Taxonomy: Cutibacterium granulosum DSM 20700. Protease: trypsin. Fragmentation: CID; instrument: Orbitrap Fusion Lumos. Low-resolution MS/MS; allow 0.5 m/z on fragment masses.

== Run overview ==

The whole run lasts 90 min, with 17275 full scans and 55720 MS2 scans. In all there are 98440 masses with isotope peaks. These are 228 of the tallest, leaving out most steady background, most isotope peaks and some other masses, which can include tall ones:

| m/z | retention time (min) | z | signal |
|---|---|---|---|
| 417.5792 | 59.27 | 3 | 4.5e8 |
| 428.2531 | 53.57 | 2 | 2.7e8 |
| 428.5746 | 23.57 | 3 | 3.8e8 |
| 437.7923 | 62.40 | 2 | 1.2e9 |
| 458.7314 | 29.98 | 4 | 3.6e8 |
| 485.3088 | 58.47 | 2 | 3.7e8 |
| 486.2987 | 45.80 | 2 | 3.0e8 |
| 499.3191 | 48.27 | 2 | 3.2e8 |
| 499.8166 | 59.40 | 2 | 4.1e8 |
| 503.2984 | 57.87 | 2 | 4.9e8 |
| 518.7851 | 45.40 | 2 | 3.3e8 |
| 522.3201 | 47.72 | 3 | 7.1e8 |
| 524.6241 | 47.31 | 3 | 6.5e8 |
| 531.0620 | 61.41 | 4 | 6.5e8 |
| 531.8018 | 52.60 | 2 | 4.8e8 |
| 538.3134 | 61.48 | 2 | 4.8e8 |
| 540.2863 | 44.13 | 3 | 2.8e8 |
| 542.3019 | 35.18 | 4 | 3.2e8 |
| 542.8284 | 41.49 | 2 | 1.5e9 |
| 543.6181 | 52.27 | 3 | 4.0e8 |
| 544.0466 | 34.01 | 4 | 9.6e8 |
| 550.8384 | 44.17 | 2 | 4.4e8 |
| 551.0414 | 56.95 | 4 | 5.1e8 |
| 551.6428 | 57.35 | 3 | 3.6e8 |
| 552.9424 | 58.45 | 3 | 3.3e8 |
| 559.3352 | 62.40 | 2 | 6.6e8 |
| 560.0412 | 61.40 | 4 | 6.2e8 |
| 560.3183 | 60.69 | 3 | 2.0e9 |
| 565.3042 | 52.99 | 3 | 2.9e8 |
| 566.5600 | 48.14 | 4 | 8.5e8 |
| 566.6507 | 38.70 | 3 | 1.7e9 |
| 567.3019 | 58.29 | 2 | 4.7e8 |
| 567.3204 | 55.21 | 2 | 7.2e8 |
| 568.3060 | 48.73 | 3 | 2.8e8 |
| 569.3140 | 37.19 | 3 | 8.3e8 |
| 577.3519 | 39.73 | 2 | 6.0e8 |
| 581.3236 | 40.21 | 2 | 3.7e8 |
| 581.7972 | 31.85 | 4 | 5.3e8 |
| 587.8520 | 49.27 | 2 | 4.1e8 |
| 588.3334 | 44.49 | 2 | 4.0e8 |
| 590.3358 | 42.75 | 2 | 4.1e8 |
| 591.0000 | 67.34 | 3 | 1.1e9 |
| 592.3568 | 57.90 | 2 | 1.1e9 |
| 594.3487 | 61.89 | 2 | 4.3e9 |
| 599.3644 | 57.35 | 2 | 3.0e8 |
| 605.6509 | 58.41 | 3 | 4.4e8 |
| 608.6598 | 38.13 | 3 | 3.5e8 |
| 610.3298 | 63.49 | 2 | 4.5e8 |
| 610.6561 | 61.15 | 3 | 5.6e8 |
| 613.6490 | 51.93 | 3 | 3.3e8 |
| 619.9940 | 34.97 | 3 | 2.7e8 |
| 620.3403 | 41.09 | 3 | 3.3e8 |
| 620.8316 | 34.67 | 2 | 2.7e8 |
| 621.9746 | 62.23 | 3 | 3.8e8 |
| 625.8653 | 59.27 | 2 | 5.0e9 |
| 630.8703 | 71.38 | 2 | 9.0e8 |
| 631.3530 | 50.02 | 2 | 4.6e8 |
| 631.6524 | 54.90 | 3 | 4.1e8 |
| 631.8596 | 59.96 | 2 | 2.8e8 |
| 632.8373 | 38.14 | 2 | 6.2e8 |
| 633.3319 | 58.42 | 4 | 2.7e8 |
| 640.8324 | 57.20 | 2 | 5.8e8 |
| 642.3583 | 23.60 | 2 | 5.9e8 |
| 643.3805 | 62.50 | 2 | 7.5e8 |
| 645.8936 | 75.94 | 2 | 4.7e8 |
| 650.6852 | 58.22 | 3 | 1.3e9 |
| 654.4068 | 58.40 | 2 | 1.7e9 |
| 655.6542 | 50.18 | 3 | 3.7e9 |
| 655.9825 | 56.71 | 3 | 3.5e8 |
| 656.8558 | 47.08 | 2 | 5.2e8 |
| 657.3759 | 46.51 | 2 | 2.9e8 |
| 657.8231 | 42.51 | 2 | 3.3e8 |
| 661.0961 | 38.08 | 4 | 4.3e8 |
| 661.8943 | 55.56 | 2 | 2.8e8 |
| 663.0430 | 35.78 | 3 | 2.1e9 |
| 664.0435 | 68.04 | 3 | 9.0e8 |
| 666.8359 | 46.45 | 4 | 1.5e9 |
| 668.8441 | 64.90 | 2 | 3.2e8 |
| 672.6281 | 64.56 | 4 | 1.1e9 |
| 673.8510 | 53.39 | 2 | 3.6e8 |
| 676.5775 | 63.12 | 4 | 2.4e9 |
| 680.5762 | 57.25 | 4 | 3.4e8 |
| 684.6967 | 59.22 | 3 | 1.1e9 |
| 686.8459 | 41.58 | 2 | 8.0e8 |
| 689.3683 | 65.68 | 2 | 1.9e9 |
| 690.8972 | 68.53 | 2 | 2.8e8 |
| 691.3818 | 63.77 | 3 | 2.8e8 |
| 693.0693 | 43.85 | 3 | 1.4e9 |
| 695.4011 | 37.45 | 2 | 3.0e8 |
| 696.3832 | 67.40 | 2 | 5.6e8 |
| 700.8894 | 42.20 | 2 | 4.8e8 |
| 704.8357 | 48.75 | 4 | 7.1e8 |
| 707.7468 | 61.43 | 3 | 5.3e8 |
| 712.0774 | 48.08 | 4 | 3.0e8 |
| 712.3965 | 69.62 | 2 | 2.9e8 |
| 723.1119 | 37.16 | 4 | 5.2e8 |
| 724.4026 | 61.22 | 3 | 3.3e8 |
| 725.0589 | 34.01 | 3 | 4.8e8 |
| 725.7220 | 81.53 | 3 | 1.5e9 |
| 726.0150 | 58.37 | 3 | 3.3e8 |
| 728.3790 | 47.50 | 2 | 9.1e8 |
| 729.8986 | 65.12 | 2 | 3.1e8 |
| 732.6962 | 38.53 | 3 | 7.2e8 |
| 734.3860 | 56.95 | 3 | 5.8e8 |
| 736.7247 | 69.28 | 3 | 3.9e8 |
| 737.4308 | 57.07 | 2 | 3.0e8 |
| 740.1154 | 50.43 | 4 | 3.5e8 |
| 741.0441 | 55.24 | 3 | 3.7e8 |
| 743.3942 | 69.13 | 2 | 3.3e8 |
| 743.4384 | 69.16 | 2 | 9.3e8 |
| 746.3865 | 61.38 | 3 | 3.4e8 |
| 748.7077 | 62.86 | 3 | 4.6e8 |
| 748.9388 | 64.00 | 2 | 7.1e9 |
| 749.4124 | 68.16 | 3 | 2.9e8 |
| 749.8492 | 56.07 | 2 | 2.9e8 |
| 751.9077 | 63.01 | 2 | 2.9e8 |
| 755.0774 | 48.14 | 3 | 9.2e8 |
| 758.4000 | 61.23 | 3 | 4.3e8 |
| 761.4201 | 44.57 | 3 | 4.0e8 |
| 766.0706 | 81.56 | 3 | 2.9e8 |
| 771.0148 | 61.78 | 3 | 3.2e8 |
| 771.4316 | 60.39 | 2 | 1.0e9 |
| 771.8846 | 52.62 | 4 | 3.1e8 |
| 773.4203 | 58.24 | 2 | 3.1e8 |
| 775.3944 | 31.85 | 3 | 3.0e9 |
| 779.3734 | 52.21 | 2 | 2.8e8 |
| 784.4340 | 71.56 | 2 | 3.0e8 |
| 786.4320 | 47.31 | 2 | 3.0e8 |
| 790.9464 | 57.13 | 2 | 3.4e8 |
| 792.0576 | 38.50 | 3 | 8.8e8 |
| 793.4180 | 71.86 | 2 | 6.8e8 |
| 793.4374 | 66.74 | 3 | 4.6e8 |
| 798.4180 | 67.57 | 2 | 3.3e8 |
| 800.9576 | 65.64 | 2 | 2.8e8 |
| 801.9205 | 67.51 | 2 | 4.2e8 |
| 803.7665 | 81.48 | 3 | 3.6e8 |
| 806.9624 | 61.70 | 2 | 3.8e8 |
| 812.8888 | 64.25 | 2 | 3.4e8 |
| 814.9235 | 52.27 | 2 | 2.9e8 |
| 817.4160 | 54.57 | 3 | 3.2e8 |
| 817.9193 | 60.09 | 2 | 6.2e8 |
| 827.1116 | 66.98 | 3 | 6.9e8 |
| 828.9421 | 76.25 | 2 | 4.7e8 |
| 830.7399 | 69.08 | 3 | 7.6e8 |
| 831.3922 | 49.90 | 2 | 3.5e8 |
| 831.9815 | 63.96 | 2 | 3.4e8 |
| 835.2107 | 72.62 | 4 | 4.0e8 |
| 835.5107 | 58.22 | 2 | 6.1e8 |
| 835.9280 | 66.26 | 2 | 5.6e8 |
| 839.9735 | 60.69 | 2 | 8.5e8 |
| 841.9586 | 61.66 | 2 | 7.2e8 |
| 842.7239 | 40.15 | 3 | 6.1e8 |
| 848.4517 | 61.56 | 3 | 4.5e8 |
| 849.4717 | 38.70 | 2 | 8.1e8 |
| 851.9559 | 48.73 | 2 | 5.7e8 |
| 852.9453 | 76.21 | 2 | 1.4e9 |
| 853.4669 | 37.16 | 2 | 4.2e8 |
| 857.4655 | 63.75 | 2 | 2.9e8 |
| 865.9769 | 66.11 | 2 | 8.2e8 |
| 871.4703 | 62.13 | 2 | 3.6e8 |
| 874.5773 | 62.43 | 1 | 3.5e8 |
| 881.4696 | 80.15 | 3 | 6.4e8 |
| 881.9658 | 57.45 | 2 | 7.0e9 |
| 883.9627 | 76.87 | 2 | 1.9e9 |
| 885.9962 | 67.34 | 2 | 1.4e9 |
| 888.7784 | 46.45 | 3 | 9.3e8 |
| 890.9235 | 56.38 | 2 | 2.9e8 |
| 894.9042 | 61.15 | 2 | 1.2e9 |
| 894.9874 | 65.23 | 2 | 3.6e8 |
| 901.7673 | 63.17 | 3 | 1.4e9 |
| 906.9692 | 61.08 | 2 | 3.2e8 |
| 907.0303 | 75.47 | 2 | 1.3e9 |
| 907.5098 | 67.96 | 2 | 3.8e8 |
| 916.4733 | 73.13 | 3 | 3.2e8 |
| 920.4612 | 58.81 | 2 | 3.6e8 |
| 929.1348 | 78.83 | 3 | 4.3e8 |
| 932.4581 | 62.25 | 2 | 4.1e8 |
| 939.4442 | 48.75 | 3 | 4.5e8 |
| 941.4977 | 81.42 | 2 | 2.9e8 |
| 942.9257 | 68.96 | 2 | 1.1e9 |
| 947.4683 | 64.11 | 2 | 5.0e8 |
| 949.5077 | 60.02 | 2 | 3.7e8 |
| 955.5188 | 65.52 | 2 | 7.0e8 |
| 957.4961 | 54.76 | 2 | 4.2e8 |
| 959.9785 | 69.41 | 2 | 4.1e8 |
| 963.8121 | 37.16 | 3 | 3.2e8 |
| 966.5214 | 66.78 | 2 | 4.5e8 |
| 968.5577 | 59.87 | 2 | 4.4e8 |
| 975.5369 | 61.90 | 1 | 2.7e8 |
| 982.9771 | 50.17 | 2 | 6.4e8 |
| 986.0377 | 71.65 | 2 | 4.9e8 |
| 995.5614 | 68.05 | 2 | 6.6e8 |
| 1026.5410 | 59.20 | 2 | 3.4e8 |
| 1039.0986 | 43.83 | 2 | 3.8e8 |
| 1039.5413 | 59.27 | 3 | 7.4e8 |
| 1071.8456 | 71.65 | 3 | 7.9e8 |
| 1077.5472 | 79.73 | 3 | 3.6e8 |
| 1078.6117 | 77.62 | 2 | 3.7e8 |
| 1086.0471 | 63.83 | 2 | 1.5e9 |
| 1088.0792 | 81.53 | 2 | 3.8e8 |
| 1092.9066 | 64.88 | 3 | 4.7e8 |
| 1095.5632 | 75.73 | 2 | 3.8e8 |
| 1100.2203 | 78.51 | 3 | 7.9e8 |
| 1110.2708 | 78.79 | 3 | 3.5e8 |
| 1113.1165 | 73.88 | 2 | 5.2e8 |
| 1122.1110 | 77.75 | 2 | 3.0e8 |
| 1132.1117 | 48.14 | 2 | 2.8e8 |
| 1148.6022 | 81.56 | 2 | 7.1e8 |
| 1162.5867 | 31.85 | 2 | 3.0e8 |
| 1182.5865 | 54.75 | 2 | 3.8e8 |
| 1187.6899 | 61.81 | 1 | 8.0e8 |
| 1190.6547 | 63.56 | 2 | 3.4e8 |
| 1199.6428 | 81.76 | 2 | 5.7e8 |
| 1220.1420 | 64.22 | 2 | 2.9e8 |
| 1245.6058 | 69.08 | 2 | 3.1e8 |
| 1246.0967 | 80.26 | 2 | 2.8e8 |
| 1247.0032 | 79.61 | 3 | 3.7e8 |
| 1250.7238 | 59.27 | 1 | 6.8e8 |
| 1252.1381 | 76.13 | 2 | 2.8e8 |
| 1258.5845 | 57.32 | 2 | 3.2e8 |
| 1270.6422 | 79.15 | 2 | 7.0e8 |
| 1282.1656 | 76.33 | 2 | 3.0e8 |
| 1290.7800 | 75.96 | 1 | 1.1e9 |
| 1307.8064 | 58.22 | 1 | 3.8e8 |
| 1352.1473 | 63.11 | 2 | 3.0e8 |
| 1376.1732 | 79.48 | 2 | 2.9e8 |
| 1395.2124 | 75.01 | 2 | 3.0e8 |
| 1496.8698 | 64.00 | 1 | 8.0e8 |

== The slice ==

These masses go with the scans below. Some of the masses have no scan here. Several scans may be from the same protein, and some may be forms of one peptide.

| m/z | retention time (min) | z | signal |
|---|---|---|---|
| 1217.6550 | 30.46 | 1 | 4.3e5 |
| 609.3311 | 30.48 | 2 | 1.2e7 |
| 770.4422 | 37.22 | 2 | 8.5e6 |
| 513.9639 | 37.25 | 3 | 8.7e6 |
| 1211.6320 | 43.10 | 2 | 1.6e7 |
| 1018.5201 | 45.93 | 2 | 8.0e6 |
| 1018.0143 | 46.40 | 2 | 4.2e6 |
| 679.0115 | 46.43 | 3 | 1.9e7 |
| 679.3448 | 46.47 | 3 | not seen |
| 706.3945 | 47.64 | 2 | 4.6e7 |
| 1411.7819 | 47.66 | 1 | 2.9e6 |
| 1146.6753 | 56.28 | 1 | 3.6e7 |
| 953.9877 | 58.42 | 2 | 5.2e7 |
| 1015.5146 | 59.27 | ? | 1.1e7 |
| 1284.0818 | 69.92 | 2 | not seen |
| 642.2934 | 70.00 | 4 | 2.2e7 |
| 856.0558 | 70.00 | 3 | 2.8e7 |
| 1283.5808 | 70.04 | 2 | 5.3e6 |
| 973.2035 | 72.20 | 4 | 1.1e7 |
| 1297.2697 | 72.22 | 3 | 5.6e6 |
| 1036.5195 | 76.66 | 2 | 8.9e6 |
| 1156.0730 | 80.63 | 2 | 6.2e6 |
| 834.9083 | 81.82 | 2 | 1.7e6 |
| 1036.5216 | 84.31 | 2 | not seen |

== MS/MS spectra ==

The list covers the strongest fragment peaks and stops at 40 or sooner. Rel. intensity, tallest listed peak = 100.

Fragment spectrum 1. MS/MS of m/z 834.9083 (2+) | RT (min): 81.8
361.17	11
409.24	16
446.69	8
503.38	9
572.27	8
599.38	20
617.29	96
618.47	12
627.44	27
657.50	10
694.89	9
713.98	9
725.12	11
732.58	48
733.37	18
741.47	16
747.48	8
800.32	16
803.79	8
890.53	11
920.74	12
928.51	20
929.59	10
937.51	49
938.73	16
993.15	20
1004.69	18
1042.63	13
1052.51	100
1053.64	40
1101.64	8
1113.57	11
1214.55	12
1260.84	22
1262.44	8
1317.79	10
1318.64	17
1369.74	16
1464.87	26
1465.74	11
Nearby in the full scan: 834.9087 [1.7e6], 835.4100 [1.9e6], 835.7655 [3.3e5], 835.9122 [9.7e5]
Likeliest peptide: VAEFGIDPVNAFGFW - 99%
Source protein: Glucose-6-phosphate isomerase (pgi, A0A9X5R2Z1)
Labelled peaks:
y3	409.24
b6-H2O	599.38
b6	617.29
b6 13C	618.47
y5	627.44
b7	732.58
y6	741.47
b9	928.51
b9 13C	929.59
y8	937.51
b10	1042.63
y9	1052.51
y9 13C	1053.64
b11	1113.57
b12	1260.84
b13	1317.79
y12	1369.74
b14	1464.87
b14 13C	1465.74

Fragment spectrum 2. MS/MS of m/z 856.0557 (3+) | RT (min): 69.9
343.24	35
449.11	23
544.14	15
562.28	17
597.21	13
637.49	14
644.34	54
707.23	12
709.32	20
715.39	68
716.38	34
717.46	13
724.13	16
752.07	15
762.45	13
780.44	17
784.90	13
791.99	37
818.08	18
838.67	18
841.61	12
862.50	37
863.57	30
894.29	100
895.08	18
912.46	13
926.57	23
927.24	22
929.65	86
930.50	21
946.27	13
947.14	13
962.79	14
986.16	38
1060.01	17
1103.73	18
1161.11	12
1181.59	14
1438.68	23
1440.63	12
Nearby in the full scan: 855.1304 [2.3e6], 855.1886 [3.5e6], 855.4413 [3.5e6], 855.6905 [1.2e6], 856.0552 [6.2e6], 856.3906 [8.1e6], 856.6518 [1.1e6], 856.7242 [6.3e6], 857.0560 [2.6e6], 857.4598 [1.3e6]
Likeliest peptide: GFEDFLAGFHAMDEHFATAEPAR - 99%
Source protein: Glucose-6-phosphate isomerase (pgi, A0A9X5R2Z1)
Labelled peaks:
y3	343.24
b4	449.11
b11++	597.21
y6	644.34
b6	709.32
y7	715.39
y7 13C	716.38
b7-H2O	762.45
b7	780.44
y14++	791.99
y8	862.50
y16++	894.29
b16++	926.57
y17++	929.65
y18++	986.16
b20-H2O++	1103.73
b21++	1161.11
y21++	1181.59
b13	1438.68

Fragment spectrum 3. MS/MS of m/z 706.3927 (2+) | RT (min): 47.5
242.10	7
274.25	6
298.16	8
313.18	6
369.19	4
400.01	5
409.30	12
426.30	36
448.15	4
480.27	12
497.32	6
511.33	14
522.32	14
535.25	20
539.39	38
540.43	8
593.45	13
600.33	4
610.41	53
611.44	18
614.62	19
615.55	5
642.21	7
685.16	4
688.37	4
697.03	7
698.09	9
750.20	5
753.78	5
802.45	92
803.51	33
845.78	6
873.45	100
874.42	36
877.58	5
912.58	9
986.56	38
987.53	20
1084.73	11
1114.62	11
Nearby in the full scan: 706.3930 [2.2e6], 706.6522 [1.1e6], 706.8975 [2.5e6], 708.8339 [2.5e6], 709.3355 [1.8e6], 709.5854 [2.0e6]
Likeliest peptide: LALQIAPAVSGDEK - 99%
Source protein: Glucose-6-phosphate isomerase (pgi, A0A9X5R2Z1)
Labelled peaks:
b3	298.16
b4-NH3	409.30
b4	426.30
y4	448.15
a5	511.33
b5-NH3	522.32
y5	535.25
b5	539.39
b5 13C	540.43
b6-NH3	593.45
b6	610.41
b6 13C	611.44
y12++	614.62
y7-NH3	688.37
y8	802.45
y8 13C	803.51
y9	873.45
y9 13C	874.42
b9	877.58
y10	986.56
y10 13C	987.53
y11	1114.62

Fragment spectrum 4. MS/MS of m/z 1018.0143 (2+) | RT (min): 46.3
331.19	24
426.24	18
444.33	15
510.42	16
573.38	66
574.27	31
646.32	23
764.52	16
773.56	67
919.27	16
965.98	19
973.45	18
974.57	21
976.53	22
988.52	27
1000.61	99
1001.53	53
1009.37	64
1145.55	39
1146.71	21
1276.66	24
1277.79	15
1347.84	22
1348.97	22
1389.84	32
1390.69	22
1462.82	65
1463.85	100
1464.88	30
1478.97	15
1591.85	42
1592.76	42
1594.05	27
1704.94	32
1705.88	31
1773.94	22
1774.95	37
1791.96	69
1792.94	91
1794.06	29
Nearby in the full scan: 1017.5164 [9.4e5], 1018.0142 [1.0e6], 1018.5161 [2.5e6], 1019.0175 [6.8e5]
Likeliest peptide: VFAGDRPTTSIMADELSPK - 99%
Source protein: Glucose-6-phosphate isomerase (pgi, A0A9X5R2Z1)
Labelled peaks:
y3	331.19
y4-H2O	426.24
y4	444.33
y5	573.38
y5 13C	574.27
b6	646.32
y14-H2O++	764.52
y14++	773.56
parent-H2O++	1009.37
b11	1145.55
b11 13C	1146.71
b12	1276.66
b12 13C	1277.79
b13	1347.84
b13 13C	1348.97
y13	1389.84
y13 13C	1390.69
b14	1462.82
b15	1591.85
b15 13C	1592.76
b16	1704.94
b16 13C	1705.88
b17-H2O	1773.94
b17-NH3	1774.95
b17	1791.96
b17 13C	1792.94

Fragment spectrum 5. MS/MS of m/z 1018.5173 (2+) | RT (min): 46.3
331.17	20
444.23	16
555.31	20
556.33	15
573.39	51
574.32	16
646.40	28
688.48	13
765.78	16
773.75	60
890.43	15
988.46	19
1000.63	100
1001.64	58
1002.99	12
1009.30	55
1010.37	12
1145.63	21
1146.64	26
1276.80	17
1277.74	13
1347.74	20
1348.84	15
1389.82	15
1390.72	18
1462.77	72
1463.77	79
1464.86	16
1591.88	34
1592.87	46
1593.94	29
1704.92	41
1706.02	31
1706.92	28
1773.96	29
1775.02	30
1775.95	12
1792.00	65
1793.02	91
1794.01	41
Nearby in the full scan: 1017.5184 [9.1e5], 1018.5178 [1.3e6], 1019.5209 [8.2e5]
Likeliest peptide: VFAGDRPTTSIMADELSPK via the M+1 peak - 99%
Source protein: Glucose-6-phosphate isomerase (pgi, A0A9X5R2Z1)
Labelled peaks:
y3	331.17
y4	444.23
y5-H2O	555.31
y5	573.39
y5 13C	574.32
b6	646.40
y6	688.48
y14++	773.75
y8	890.43
parent-H2O++	1009.30
b11	1145.63
b12	1276.80
b12 13C	1277.74
b13	1347.74
b13 13C	1348.84
y13	1389.82
b14	1462.77
b14 13C	1463.77
b15	1591.88
b16	1704.92
b16 13C	1706.02
b17-H2O	1773.96
b17-H2O 13C	1775.02
b17	1792.00

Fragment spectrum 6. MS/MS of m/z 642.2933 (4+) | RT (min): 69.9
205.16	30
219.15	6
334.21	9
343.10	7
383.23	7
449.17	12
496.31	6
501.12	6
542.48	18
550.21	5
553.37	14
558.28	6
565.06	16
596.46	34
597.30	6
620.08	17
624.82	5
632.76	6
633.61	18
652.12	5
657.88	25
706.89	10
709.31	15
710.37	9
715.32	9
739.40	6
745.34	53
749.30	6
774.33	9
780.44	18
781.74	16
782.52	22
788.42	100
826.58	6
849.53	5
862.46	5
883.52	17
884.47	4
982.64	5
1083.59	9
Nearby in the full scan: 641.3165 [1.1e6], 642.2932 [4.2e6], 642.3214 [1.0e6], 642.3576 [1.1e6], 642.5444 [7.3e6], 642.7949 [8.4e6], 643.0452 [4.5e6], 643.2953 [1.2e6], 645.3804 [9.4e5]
Same neutral mass as scan 2, in a different charge state and at about the same time. Recurring here: scan 2's b4, b6, b7, y3, y7 and y8.
Likeliest peptide: GFEDFLAGFHAMDEHFATAEPAR - 99%
Source protein: Glucose-6-phosphate isomerase (pgi, A0A9X5R2Z1)
Labelled peaks:
b2	205.16
b3	334.21
y3	343.10
b4	449.17
y10++	565.06
y17+++	620.08
y18+++	657.88
y19+++	706.89
b6	709.31
y7	715.32
y20+++	745.34
b21+++	774.33
b7	780.44
y21+++	788.42
y8	862.46

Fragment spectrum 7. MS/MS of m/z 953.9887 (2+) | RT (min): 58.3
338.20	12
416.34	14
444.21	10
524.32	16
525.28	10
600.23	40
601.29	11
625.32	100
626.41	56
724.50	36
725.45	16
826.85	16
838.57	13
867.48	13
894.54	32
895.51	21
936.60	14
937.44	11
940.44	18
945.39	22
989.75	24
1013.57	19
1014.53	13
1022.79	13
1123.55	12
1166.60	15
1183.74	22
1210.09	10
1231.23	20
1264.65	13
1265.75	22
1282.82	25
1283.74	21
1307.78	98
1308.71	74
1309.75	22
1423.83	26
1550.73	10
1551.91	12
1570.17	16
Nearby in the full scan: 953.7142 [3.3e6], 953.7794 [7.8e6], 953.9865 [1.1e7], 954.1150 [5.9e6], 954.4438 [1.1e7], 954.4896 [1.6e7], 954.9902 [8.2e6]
Likeliest peptide: ALATQDPSTQGLVTWYR - 99%
Source protein: Glucose-6-phosphate isomerase (pgi, A0A9X5R2Z1)
Labelled peaks:
y2	338.20
y3	524.32
b6	600.23
b6 13C	601.29
y4	625.32
y5	724.50
y5 13C	725.45
b9-H2O	867.48
y7	894.54
y7 13C	895.51
parent-H2O++	945.39
b10	1013.57
b10 13C	1014.53
y8	1022.79
y9	1123.55
b12-NH3	1166.60
b12	1183.74
b13-H2O	1264.65
b13-NH3	1265.75
b13	1282.82
b13 13C	1283.74
y11	1307.78
y11 13C	1308.71
y13	1550.73
b15-H2O	1551.91

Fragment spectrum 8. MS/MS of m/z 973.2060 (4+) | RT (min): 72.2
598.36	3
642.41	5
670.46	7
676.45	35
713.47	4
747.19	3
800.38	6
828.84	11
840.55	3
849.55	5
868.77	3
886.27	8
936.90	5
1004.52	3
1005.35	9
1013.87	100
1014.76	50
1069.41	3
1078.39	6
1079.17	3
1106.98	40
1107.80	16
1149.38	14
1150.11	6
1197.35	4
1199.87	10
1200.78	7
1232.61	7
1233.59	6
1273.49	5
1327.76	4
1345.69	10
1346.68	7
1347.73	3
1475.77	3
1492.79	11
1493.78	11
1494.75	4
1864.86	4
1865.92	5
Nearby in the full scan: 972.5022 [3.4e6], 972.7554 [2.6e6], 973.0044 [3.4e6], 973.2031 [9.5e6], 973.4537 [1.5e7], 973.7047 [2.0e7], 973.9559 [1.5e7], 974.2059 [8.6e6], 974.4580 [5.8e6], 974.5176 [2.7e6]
Likeliest peptide: WDGSPVTSDTGEIFWGEPGTN[+0.9840]GQHAFYQLIHQGTR - 30%; WDGSPVTSDTGEIFWGEPGTNGQ[+0.9840]HAFYQLIHQGTR - 20%; WDGSPVTSDTGEIFWGEPGTNGQHAFYQ[+0.9840]LIHQGTR - 15%; anything else - 35%
The fragments leave the site open.
Source protein: Glucose-6-phosphate isomerase (pgi, A0A9X5R2Z1), if the peptide is right
Labelled peaks under the best match:
y5	598.36
b6	642.41
y18+++	676.45
y14++	828.84
y15++	886.27
y18-H2O++	1004.52
y18++	1013.87
y19++	1078.39
y20++	1106.98
y21++	1199.87
b12	1232.61
b12 13C	1233.59
y22++	1273.49
b13-H2O	1327.76
b13	1345.69
b13 13C	1346.68
b14	1492.79
b14 13C	1493.78
b17	1864.86
b17 13C	1865.92

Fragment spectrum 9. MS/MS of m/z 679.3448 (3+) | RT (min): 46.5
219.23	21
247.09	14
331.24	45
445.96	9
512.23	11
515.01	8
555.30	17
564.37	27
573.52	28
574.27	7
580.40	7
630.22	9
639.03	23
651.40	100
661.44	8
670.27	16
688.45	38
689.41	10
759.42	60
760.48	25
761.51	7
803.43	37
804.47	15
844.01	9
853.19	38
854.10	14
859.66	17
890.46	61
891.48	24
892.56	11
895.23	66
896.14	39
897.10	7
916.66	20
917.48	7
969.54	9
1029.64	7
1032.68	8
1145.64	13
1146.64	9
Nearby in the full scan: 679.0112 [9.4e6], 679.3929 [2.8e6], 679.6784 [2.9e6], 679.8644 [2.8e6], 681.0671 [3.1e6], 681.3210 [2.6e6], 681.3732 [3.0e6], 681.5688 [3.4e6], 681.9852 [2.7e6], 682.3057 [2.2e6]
Likeliest peptide: VFAGDRPTTSIMADELSPK via the M+1 peak - 99%
Source protein: Glucose-6-phosphate isomerase (pgi, A0A9X5R2Z1)
Labelled peaks:
a2	219.23
b2	247.09
y3	331.24
y8++	445.96
y5-H2O	555.30
b11-H2O++	564.37
b11++ or y16+++	573.52
b12++	639.03
y6	688.45
y6 13C	689.41
y7	759.42
y7 13C	760.48
b16-H2O++	844.01
b16++	853.19
y16++	859.66
y8	890.46
y8 13C	891.48
y17++	895.23
b10	1032.68
b11	1145.64
b11 13C	1146.64

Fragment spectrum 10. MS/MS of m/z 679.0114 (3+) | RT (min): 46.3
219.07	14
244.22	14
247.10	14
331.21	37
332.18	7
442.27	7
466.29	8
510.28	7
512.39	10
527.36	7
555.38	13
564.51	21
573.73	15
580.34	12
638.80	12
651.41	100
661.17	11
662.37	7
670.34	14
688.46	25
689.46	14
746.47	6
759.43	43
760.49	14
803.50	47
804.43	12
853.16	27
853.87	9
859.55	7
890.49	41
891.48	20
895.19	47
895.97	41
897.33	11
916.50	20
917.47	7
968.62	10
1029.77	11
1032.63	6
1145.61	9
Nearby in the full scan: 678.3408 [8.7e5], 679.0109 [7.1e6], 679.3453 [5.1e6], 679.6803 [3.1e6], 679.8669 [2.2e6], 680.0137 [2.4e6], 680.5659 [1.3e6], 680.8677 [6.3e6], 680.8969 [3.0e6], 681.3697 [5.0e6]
Likeliest peptide: VFAGDRPTTSIMADELSPK - 99%
Source protein: Glucose-6-phosphate isomerase (pgi, A0A9X5R2Z1)
Labelled peaks:
y2	244.22
b2	247.10
y3	331.21
y5-H2O	555.38
b11-H2O++	564.51
b11++ or y16+++	573.73
b12++	638.80
y6-H2O	670.34
y6	688.46
y6 13C	689.46
y7	759.43
y7 13C	760.49
b16++	853.16
y16++	859.55
y8	890.49
y8 13C	891.48
y17++	895.19
y18++	968.62
b10	1032.63
b11	1145.61

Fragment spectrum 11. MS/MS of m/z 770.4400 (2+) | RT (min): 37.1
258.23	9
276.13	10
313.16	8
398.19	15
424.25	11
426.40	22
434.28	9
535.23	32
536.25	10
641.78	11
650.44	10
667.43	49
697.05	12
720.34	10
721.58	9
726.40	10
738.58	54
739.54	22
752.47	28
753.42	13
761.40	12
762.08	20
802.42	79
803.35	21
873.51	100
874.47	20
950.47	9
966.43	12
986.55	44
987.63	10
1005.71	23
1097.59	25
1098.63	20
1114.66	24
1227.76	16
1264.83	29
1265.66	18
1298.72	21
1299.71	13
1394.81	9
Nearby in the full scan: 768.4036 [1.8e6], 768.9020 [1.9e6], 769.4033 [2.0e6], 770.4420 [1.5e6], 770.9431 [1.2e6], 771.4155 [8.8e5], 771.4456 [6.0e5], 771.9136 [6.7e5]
Compared with scan 3, the neutral mass is about 128.09 Da heavier. The peaks in common include scan 3's y5, y8, y9, y10 and y11. Shifted by that mass: that scan's b3 to 426.40 (b4 here), b5 to 667.43 (b6 here), b6 to 738.58 (b7 here), b9 to 1005.71 (b10 here).
Likeliest peptide: KLALQIAPAVSGDEK - 99%
Source protein: Glucose-6-phosphate isomerase (pgi, A0A9X5R2Z1)
Labelled peaks:
y2-H2O	258.23
y2	276.13
b3	313.16
b4	426.40
y5	535.23
y5 13C	536.25
b6	667.43
b7	738.58
b7 13C	739.54
parent-H2O++	761.40
y8	802.42
y8 13C	803.35
y9	873.51
y9 13C	874.47
y10	986.55
y10 13C	987.63
b10	1005.71
y11-NH3	1097.59
y11-NH3 13C	1098.63
y11	1114.66
y12	1227.76
b13	1264.83
b13 13C	1265.66
y13	1298.72
y13 13C	1299.71
y14-NH3	1394.81

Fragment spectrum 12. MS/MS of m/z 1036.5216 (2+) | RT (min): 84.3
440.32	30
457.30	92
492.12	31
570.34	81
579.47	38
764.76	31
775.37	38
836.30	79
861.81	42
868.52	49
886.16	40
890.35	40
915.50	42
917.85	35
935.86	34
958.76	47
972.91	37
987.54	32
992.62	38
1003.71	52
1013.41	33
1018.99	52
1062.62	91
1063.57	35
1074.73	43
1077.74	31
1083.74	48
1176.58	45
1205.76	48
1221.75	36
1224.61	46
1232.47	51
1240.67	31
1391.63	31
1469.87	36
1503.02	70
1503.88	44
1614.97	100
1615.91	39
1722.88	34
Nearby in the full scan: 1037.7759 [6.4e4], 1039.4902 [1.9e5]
Likeliest peptide: AWLLDGLVAAGAIDDTDEAR - 60%; anything else - 40%
Source protein: Glucose-6-phosphate isomerase (pgi, A0A9X5R2Z1), if the peptide is right
Labelled peaks:
b8	868.52
y10	1062.62
y10 13C	1063.57

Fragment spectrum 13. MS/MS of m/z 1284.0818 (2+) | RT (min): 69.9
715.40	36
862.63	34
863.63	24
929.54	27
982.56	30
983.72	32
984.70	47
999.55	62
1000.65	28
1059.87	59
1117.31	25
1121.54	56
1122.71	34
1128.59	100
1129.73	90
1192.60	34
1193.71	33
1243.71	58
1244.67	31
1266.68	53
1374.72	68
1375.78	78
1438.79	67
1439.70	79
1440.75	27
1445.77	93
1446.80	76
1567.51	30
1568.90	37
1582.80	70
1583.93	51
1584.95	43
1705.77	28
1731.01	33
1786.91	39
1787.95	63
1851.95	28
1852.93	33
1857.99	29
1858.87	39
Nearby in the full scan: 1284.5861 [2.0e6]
Likeliest peptide: GFEDFLAGFHAMDEHFATAEPAR via the M+1 peak - 99%
Source protein: Glucose-6-phosphate isomerase (pgi, A0A9X5R2Z1)
Labelled peaks:
y7	715.40
y8	862.63
y17++	929.54
y9-NH3	982.56
y9	999.55
y9 13C	1000.65
y19++	1059.87
y20++	1117.31
b10	1121.54
b10 13C	1122.71
y10	1128.59
y10 13C	1129.73
b11	1192.60
y11	1243.71
y11 13C	1244.67
y12	1374.72
b13	1438.79
y13	1445.77
y13 13C	1446.80
y14	1582.80
y14 13C	1583.93
y16	1786.91
b16	1851.95
b16 13C	1852.93
y17	1857.99
y17 13C	1858.87

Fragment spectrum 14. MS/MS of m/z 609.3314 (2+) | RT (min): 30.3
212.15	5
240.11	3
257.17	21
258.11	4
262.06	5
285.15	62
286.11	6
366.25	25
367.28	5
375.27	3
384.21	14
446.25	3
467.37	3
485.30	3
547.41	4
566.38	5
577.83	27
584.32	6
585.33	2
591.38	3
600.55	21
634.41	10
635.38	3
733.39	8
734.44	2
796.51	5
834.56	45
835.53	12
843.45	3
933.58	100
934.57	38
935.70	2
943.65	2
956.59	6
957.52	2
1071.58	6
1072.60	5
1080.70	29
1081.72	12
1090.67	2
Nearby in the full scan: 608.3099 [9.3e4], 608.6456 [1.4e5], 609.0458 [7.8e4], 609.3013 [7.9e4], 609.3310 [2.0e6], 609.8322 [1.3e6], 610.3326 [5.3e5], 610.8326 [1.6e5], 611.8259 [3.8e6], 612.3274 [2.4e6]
Likeliest peptide: HFVTVSTALDK - 99%
Source protein: Glucose-6-phosphate isomerase (pgi, A0A9X5R2Z1)
Labelled peaks:
a2	257.17
y2	262.06
b2	285.15
b3-H2O	366.25
y3	375.27
b3	384.21
y4	446.25
b4	485.30
y5	547.41
b5-H2O	566.38
b5	584.32
b5 13C	585.33
parent-H2O++	600.55
y6	634.41
y6 13C	635.38
y7	733.39
y7 13C	734.44
y8	834.56
y8 13C	835.53
b8	843.45
y9	933.58
y9 13C	934.57
b9	956.59
b9 13C	957.52
b10	1071.58
y10	1080.70
y10 13C	1081.72

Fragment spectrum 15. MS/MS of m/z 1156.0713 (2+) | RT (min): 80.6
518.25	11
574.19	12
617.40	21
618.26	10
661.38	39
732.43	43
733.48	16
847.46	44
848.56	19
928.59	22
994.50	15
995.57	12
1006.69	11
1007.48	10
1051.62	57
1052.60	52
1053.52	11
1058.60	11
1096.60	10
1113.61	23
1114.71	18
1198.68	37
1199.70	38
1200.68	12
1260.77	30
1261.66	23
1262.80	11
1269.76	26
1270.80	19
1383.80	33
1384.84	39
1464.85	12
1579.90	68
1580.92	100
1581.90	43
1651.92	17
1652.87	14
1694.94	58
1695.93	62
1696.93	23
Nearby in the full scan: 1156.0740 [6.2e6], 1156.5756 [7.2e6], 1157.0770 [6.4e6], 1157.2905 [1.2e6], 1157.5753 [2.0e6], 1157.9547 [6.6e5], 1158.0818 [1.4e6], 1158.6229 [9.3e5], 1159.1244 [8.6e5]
Against scan 1, the neutral mass is about 642.33 Da heavier. Recurring here: scan 1's b6, b7, b9, b11, b12 and b14. Moved by the same mass: that scan's y3 to 1051.62 (y9 here), y5 to 1269.76 (y11 here), y6 to 1383.80 (y12 here), y8 to 1579.90 (y14 here), y9 to 1694.94 (y15 here).
Likeliest peptide: VAEFGIDPVNAFGFWSWVGGR - 99%
Source protein: Glucose-6-phosphate isomerase (pgi, A0A9X5R2Z1)
Labelled peaks:
b6	617.40
b6 13C	618.26
y6	661.38
b7	732.43
b7 13C	733.48
y7	847.46
y7 13C	848.56
b9	928.59
y8	994.50
y18++	1006.69
y9	1051.62
b11-NH3	1096.60
b11	1113.61
b11 13C	1114.71
y10	1198.68
b12	1260.77
b12 13C	1261.66
y11	1269.76
y11 13C	1270.80
y12	1383.80
b14	1464.85
y14	1579.90
y15	1694.94
y15 13C	1695.93

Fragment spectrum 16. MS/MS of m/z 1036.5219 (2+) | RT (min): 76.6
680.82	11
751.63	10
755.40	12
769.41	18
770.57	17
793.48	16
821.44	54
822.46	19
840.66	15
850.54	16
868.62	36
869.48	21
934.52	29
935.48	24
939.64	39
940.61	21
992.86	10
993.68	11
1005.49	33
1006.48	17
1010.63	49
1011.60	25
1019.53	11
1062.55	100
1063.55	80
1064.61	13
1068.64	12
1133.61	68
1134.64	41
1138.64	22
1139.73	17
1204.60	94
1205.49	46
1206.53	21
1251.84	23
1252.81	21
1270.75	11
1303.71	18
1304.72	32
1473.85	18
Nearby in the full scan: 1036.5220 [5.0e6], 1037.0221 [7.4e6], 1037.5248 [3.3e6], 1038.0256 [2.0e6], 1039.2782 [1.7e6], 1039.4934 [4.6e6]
Likeliest peptide: AWLLDGLVAAGAIDDTDEAR - 90%
Source protein: Glucose-6-phosphate isomerase (pgi, A0A9X5R2Z1)
Labelled peaks:
b7-H2O	751.63
b7	769.41
y7	821.44
y7 13C	822.46
a8	840.66
b8-H2O	850.54
b8	868.62
b8 13C	869.48
y8	934.52
b9	939.64
b9 13C	940.61
y9	1005.49
y9 13C	1006.48
b10	1010.63
b10 13C	1011.60
y10	1062.55
y10 13C	1063.55
y11	1133.61
y11 13C	1134.64
b12	1138.64
b12 13C	1139.73
y12	1204.60
y12 13C	1205.49
b13	1251.84
b13 13C	1252.81
y13	1303.71
y15	1473.85

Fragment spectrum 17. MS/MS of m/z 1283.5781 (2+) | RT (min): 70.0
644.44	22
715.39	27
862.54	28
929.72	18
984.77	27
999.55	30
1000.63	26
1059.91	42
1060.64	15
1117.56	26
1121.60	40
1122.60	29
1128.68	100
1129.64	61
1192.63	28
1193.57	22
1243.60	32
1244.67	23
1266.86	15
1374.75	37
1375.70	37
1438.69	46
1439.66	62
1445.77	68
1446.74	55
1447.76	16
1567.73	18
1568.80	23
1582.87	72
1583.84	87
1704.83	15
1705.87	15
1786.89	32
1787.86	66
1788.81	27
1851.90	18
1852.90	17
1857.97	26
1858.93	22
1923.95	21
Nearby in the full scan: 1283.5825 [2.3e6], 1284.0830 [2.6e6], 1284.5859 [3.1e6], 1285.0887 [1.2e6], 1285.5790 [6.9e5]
The same neutral mass as scan 2, at another charge and at about the same time. Recurring here: scan 2's b13, y6, y7, y8 and y17++.
Likeliest peptide: GFEDFLAGFHAMDEHFATAEPAR - 99%
Source protein: Glucose-6-phosphate isomerase (pgi, A0A9X5R2Z1)
Labelled peaks:
y6	644.44
y7	715.39
y8	862.54
y17++	929.72
y9	999.55
y19++	1059.91
b10	1121.60
b10 13C	1122.60
y10	1128.68
y10 13C	1129.64
b11	1192.63
b11 13C	1193.57
y11	1243.60
y11 13C	1244.67
y12	1374.75
y12 13C	1375.70
b13	1438.69
y13	1445.77
y13 13C	1446.74
b14	1567.73
y14	1582.87
y14 13C	1583.84
b15	1704.83
b15 13C	1705.87
y16	1786.89
b16	1851.90
b16 13C	1852.90
y17	1857.97
y17 13C	1858.93

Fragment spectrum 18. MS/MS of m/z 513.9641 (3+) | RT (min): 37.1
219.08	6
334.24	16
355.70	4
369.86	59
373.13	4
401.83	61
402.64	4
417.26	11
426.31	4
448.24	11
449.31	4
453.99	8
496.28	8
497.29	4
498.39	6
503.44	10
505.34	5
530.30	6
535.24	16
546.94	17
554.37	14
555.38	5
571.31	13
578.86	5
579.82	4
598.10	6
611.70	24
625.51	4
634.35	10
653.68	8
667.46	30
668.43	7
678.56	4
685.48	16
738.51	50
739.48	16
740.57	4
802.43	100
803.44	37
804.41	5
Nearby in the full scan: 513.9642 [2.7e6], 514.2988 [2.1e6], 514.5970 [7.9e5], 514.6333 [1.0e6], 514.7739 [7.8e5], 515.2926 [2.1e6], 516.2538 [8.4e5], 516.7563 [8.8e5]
The same neutral mass as scan 11, in a different charge state and at about the same time. Shared peaks include that scan's b4, b6, b7, y5 and y8.
Likeliest peptide: KLALQIAPAVSGDEK - 99%
Source protein: Glucose-6-phosphate isomerase (pgi, A0A9X5R2Z1)
Labelled peaks:
b6++	334.24
b7++	369.86
y3-H2O	373.13
y8++	401.83
b4	426.31
y4	448.24
y4 13C	449.31
b9++	453.99
b10++	503.44
y5	535.24
b11++	546.94
b5	554.37
b5 13C	555.38
y6	634.35
b6	667.46
b6 13C	668.43
b7	738.51
b7 13C	739.48
y8	802.43
y8 13C	803.44

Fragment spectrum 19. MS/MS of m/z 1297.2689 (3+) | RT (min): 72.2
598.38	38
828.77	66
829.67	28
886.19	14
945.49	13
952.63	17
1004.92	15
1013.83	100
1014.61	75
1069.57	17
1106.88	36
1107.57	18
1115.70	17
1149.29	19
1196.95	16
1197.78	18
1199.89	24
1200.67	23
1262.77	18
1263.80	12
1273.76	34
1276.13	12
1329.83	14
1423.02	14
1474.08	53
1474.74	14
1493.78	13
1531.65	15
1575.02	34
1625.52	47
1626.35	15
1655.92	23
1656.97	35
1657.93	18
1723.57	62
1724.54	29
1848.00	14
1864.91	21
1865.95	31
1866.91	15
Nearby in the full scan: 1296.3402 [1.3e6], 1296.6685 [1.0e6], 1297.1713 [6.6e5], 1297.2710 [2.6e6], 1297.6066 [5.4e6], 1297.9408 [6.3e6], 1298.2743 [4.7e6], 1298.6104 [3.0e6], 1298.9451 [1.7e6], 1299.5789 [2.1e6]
Likeliest peptide: WDGSPVTSDTGEIFWGEPGTN[+0.9840]GQHAFYQLIHQGTR - 85%; anything else - 15%
Source protein: Glucose-6-phosphate isomerase (pgi, A0A9X5R2Z1)
Labelled peaks:
y5	598.38
y14++	828.77
y15++	886.19
b9	945.49
y8	952.63
y18++	1013.83
y20++	1106.88
y9	1115.70
y31+++	1149.29
y33+++	1196.95
y21++	1199.89
y10	1262.77
y10 13C	1263.80
y23++	1329.83
y25++	1423.02
b14-H2O	1474.74
y14	1655.92
b17	1864.91

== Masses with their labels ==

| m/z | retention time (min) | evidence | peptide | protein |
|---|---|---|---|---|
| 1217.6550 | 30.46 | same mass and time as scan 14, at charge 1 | HFVTVSTALDK | pgi |
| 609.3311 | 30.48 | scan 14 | HFVTVSTALDK | pgi |
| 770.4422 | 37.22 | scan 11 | KLALQIAPAVSGDEK | pgi |
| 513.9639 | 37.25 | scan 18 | KLALQIAPAVSGDEK | pgi |
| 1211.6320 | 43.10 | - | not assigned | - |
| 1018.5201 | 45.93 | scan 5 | VFAGDRPTTSIMADELSPK via the M+1 peak | pgi |
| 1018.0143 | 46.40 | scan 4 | VFAGDRPTTSIMADELSPK | pgi |
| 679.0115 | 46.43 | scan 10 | VFAGDRPTTSIMADELSPK | pgi |
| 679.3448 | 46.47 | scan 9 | VFAGDRPTTSIMADELSPK via the M+1 peak | pgi |
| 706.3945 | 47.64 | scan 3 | LALQIAPAVSGDEK | pgi |
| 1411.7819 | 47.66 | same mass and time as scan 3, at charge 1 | LALQIAPAVSGDEK | pgi |
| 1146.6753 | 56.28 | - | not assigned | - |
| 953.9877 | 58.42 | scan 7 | ALATQDPSTQGLVTWYR | pgi |
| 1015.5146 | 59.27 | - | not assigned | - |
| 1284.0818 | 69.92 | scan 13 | GFEDFLAGFHAMDEHFATAEPAR via the M+1 peak | pgi |
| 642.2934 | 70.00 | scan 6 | GFEDFLAGFHAMDEHFATAEPAR | pgi |
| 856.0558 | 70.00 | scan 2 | GFEDFLAGFHAMDEHFATAEPAR | pgi |
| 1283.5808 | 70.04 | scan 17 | GFEDFLAGFHAMDEHFATAEPAR | pgi |
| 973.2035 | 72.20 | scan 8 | WDGSPVTSDTGEIFWGEPGTN[+0.9840]GQHAFYQLIHQGTR (only a guess) | pgi, if the peptide is right |
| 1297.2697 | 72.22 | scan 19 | WDGSPVTSDTGEIFWGEPGTN[+0.9840]GQHAFYQLIHQGTR | pgi |
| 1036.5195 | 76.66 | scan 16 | AWLLDGLVAAGAIDDTDEAR | pgi |
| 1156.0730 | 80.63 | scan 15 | VAEFGIDPVNAFGFWSWVGGR | pgi |
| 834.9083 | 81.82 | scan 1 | VAEFGIDPVNAFGFW | pgi |
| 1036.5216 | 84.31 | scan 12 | AWLLDGLVAAGAIDDTDEAR (uncertain) | pgi, if the peptide is right |

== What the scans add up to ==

- Scans 1, 2, 3, 4, 5, 6, 7, 9, 10, 11, 13, 14, 15, 16, 17, 18 and 19: 10 peptides of Glucose-6-phosphate isomerase (pgi, A0A9X5R2Z1). These scans cover residues 227-246, 253-284, 303-325, 377-411, 472-490 and 525-556 of its 560 residues. Scans 8 and 12 may belong here too.